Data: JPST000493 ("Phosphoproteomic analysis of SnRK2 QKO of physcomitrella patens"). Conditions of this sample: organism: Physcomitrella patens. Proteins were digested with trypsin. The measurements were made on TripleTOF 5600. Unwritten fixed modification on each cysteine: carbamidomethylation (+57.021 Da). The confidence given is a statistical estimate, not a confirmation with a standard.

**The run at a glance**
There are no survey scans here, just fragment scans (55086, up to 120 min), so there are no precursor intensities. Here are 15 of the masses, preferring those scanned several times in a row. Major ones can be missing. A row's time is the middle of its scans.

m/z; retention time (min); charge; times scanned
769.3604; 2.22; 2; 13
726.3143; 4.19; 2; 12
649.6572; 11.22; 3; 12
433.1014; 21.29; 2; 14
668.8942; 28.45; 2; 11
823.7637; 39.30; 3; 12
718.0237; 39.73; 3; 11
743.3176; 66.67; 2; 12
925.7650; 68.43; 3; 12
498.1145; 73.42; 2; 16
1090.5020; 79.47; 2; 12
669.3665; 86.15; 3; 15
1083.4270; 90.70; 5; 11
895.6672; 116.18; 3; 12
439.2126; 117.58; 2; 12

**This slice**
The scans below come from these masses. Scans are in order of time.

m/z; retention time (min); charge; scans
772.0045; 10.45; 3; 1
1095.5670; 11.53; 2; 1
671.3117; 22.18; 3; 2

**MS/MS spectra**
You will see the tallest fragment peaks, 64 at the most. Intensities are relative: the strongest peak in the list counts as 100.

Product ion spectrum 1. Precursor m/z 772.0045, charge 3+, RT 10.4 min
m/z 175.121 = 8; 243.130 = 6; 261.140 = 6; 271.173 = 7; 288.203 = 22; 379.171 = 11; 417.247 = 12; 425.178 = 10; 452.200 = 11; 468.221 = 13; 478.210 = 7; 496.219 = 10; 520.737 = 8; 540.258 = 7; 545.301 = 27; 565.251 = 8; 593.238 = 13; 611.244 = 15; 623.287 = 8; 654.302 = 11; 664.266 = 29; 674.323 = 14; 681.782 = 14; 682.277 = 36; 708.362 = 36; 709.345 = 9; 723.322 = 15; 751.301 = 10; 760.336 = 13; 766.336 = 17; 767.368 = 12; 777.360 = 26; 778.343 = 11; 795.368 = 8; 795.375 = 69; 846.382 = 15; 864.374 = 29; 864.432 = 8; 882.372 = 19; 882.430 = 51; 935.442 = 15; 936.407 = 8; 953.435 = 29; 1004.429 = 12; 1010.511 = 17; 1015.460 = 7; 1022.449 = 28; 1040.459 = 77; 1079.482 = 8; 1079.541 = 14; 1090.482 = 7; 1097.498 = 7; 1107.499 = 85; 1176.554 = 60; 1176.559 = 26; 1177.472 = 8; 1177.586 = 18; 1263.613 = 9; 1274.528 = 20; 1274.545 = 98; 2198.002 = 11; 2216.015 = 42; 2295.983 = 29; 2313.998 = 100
Best hit: ETGHADAISASPS(+79.97)QSSYQELR (0.75); else ETGHADAISASPSQS(+79.97)SYQELR (0.15); else ETGHADAISASPSQSS(+79.97)YQELR (0.10)
The fragments leave the site open.
Peak assignments, taking the likeliest candidate: {"y1": 175.121, "y2": 288.203, "y3": 417.247, "y4": 545.301, "y5": 708.362, "y7": 882.430, "y9": 1177.472, "y10": 1274.545, "y13^2": 760.336, "b4": 425.178, "b5": 496.219, "b6": 611.244, "b7": 682.277, "b8": 795.368, "b10": 953.435, "b11": 1040.459, "b11^2": 520.737, "y2-17": 271.173, "y7-18": 864.432, "y9-98^2": 540.258, "y10-98": 1176.559, "y11-98": 1263.613, "y17-18^2": 936.407, "b5-18": 478.210, "b6-18": 593.238, "b7-18": 664.266, "b8-18": 777.360, "b9-18": 864.374, "b10-18^2": 468.221, "b11-18": 1022.449, "b15-18^2": 751.301, "a8": 767.368, "prec-17^3": 766.336, "prec": 2313.998}

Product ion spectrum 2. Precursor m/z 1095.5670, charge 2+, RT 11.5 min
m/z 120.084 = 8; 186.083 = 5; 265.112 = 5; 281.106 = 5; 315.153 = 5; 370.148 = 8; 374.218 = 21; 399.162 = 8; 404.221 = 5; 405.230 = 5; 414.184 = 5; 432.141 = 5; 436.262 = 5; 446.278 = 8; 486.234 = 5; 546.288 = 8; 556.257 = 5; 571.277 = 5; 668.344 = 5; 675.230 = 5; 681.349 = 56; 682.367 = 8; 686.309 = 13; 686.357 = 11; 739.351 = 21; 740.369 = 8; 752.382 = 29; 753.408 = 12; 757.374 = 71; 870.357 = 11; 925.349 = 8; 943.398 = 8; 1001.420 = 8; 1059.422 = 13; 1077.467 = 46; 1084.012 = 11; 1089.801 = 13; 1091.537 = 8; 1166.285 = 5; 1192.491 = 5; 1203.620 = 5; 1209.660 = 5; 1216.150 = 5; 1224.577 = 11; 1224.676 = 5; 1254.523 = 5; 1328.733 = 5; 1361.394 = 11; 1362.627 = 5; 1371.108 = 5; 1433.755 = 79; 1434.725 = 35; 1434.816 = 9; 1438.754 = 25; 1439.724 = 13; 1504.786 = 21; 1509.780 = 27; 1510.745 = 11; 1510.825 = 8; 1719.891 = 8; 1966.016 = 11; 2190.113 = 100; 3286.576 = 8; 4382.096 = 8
Best hit: SVEEQLAPLQETLAPITYTS (0.90)
Peak assignments: {"y6": 681.349, "y7": 752.382, "y13": 1433.755, "y14": 1504.786, "b7": 757.374, "b13": 1438.754, "b14": 1509.780, "b18-18": 1966.016, "prec": 2190.113}

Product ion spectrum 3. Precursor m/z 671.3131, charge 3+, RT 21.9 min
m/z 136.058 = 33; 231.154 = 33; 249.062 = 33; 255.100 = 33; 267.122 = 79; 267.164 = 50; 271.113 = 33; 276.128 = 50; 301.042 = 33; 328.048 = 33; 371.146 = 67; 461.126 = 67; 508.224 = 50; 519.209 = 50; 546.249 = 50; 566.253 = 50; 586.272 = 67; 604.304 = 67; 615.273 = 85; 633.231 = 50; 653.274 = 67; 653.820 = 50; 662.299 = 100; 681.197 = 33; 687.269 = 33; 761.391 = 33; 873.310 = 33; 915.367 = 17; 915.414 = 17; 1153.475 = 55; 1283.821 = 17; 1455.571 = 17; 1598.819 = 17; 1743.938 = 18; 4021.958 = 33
Best hit: not identified

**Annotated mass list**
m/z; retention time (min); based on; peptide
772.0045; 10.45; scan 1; ETGHADAISASPS(+79.97)QSSYQELR (site uncertain)
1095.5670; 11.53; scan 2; SVEEQLAPLQETLAPITYTS
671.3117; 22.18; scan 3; unknown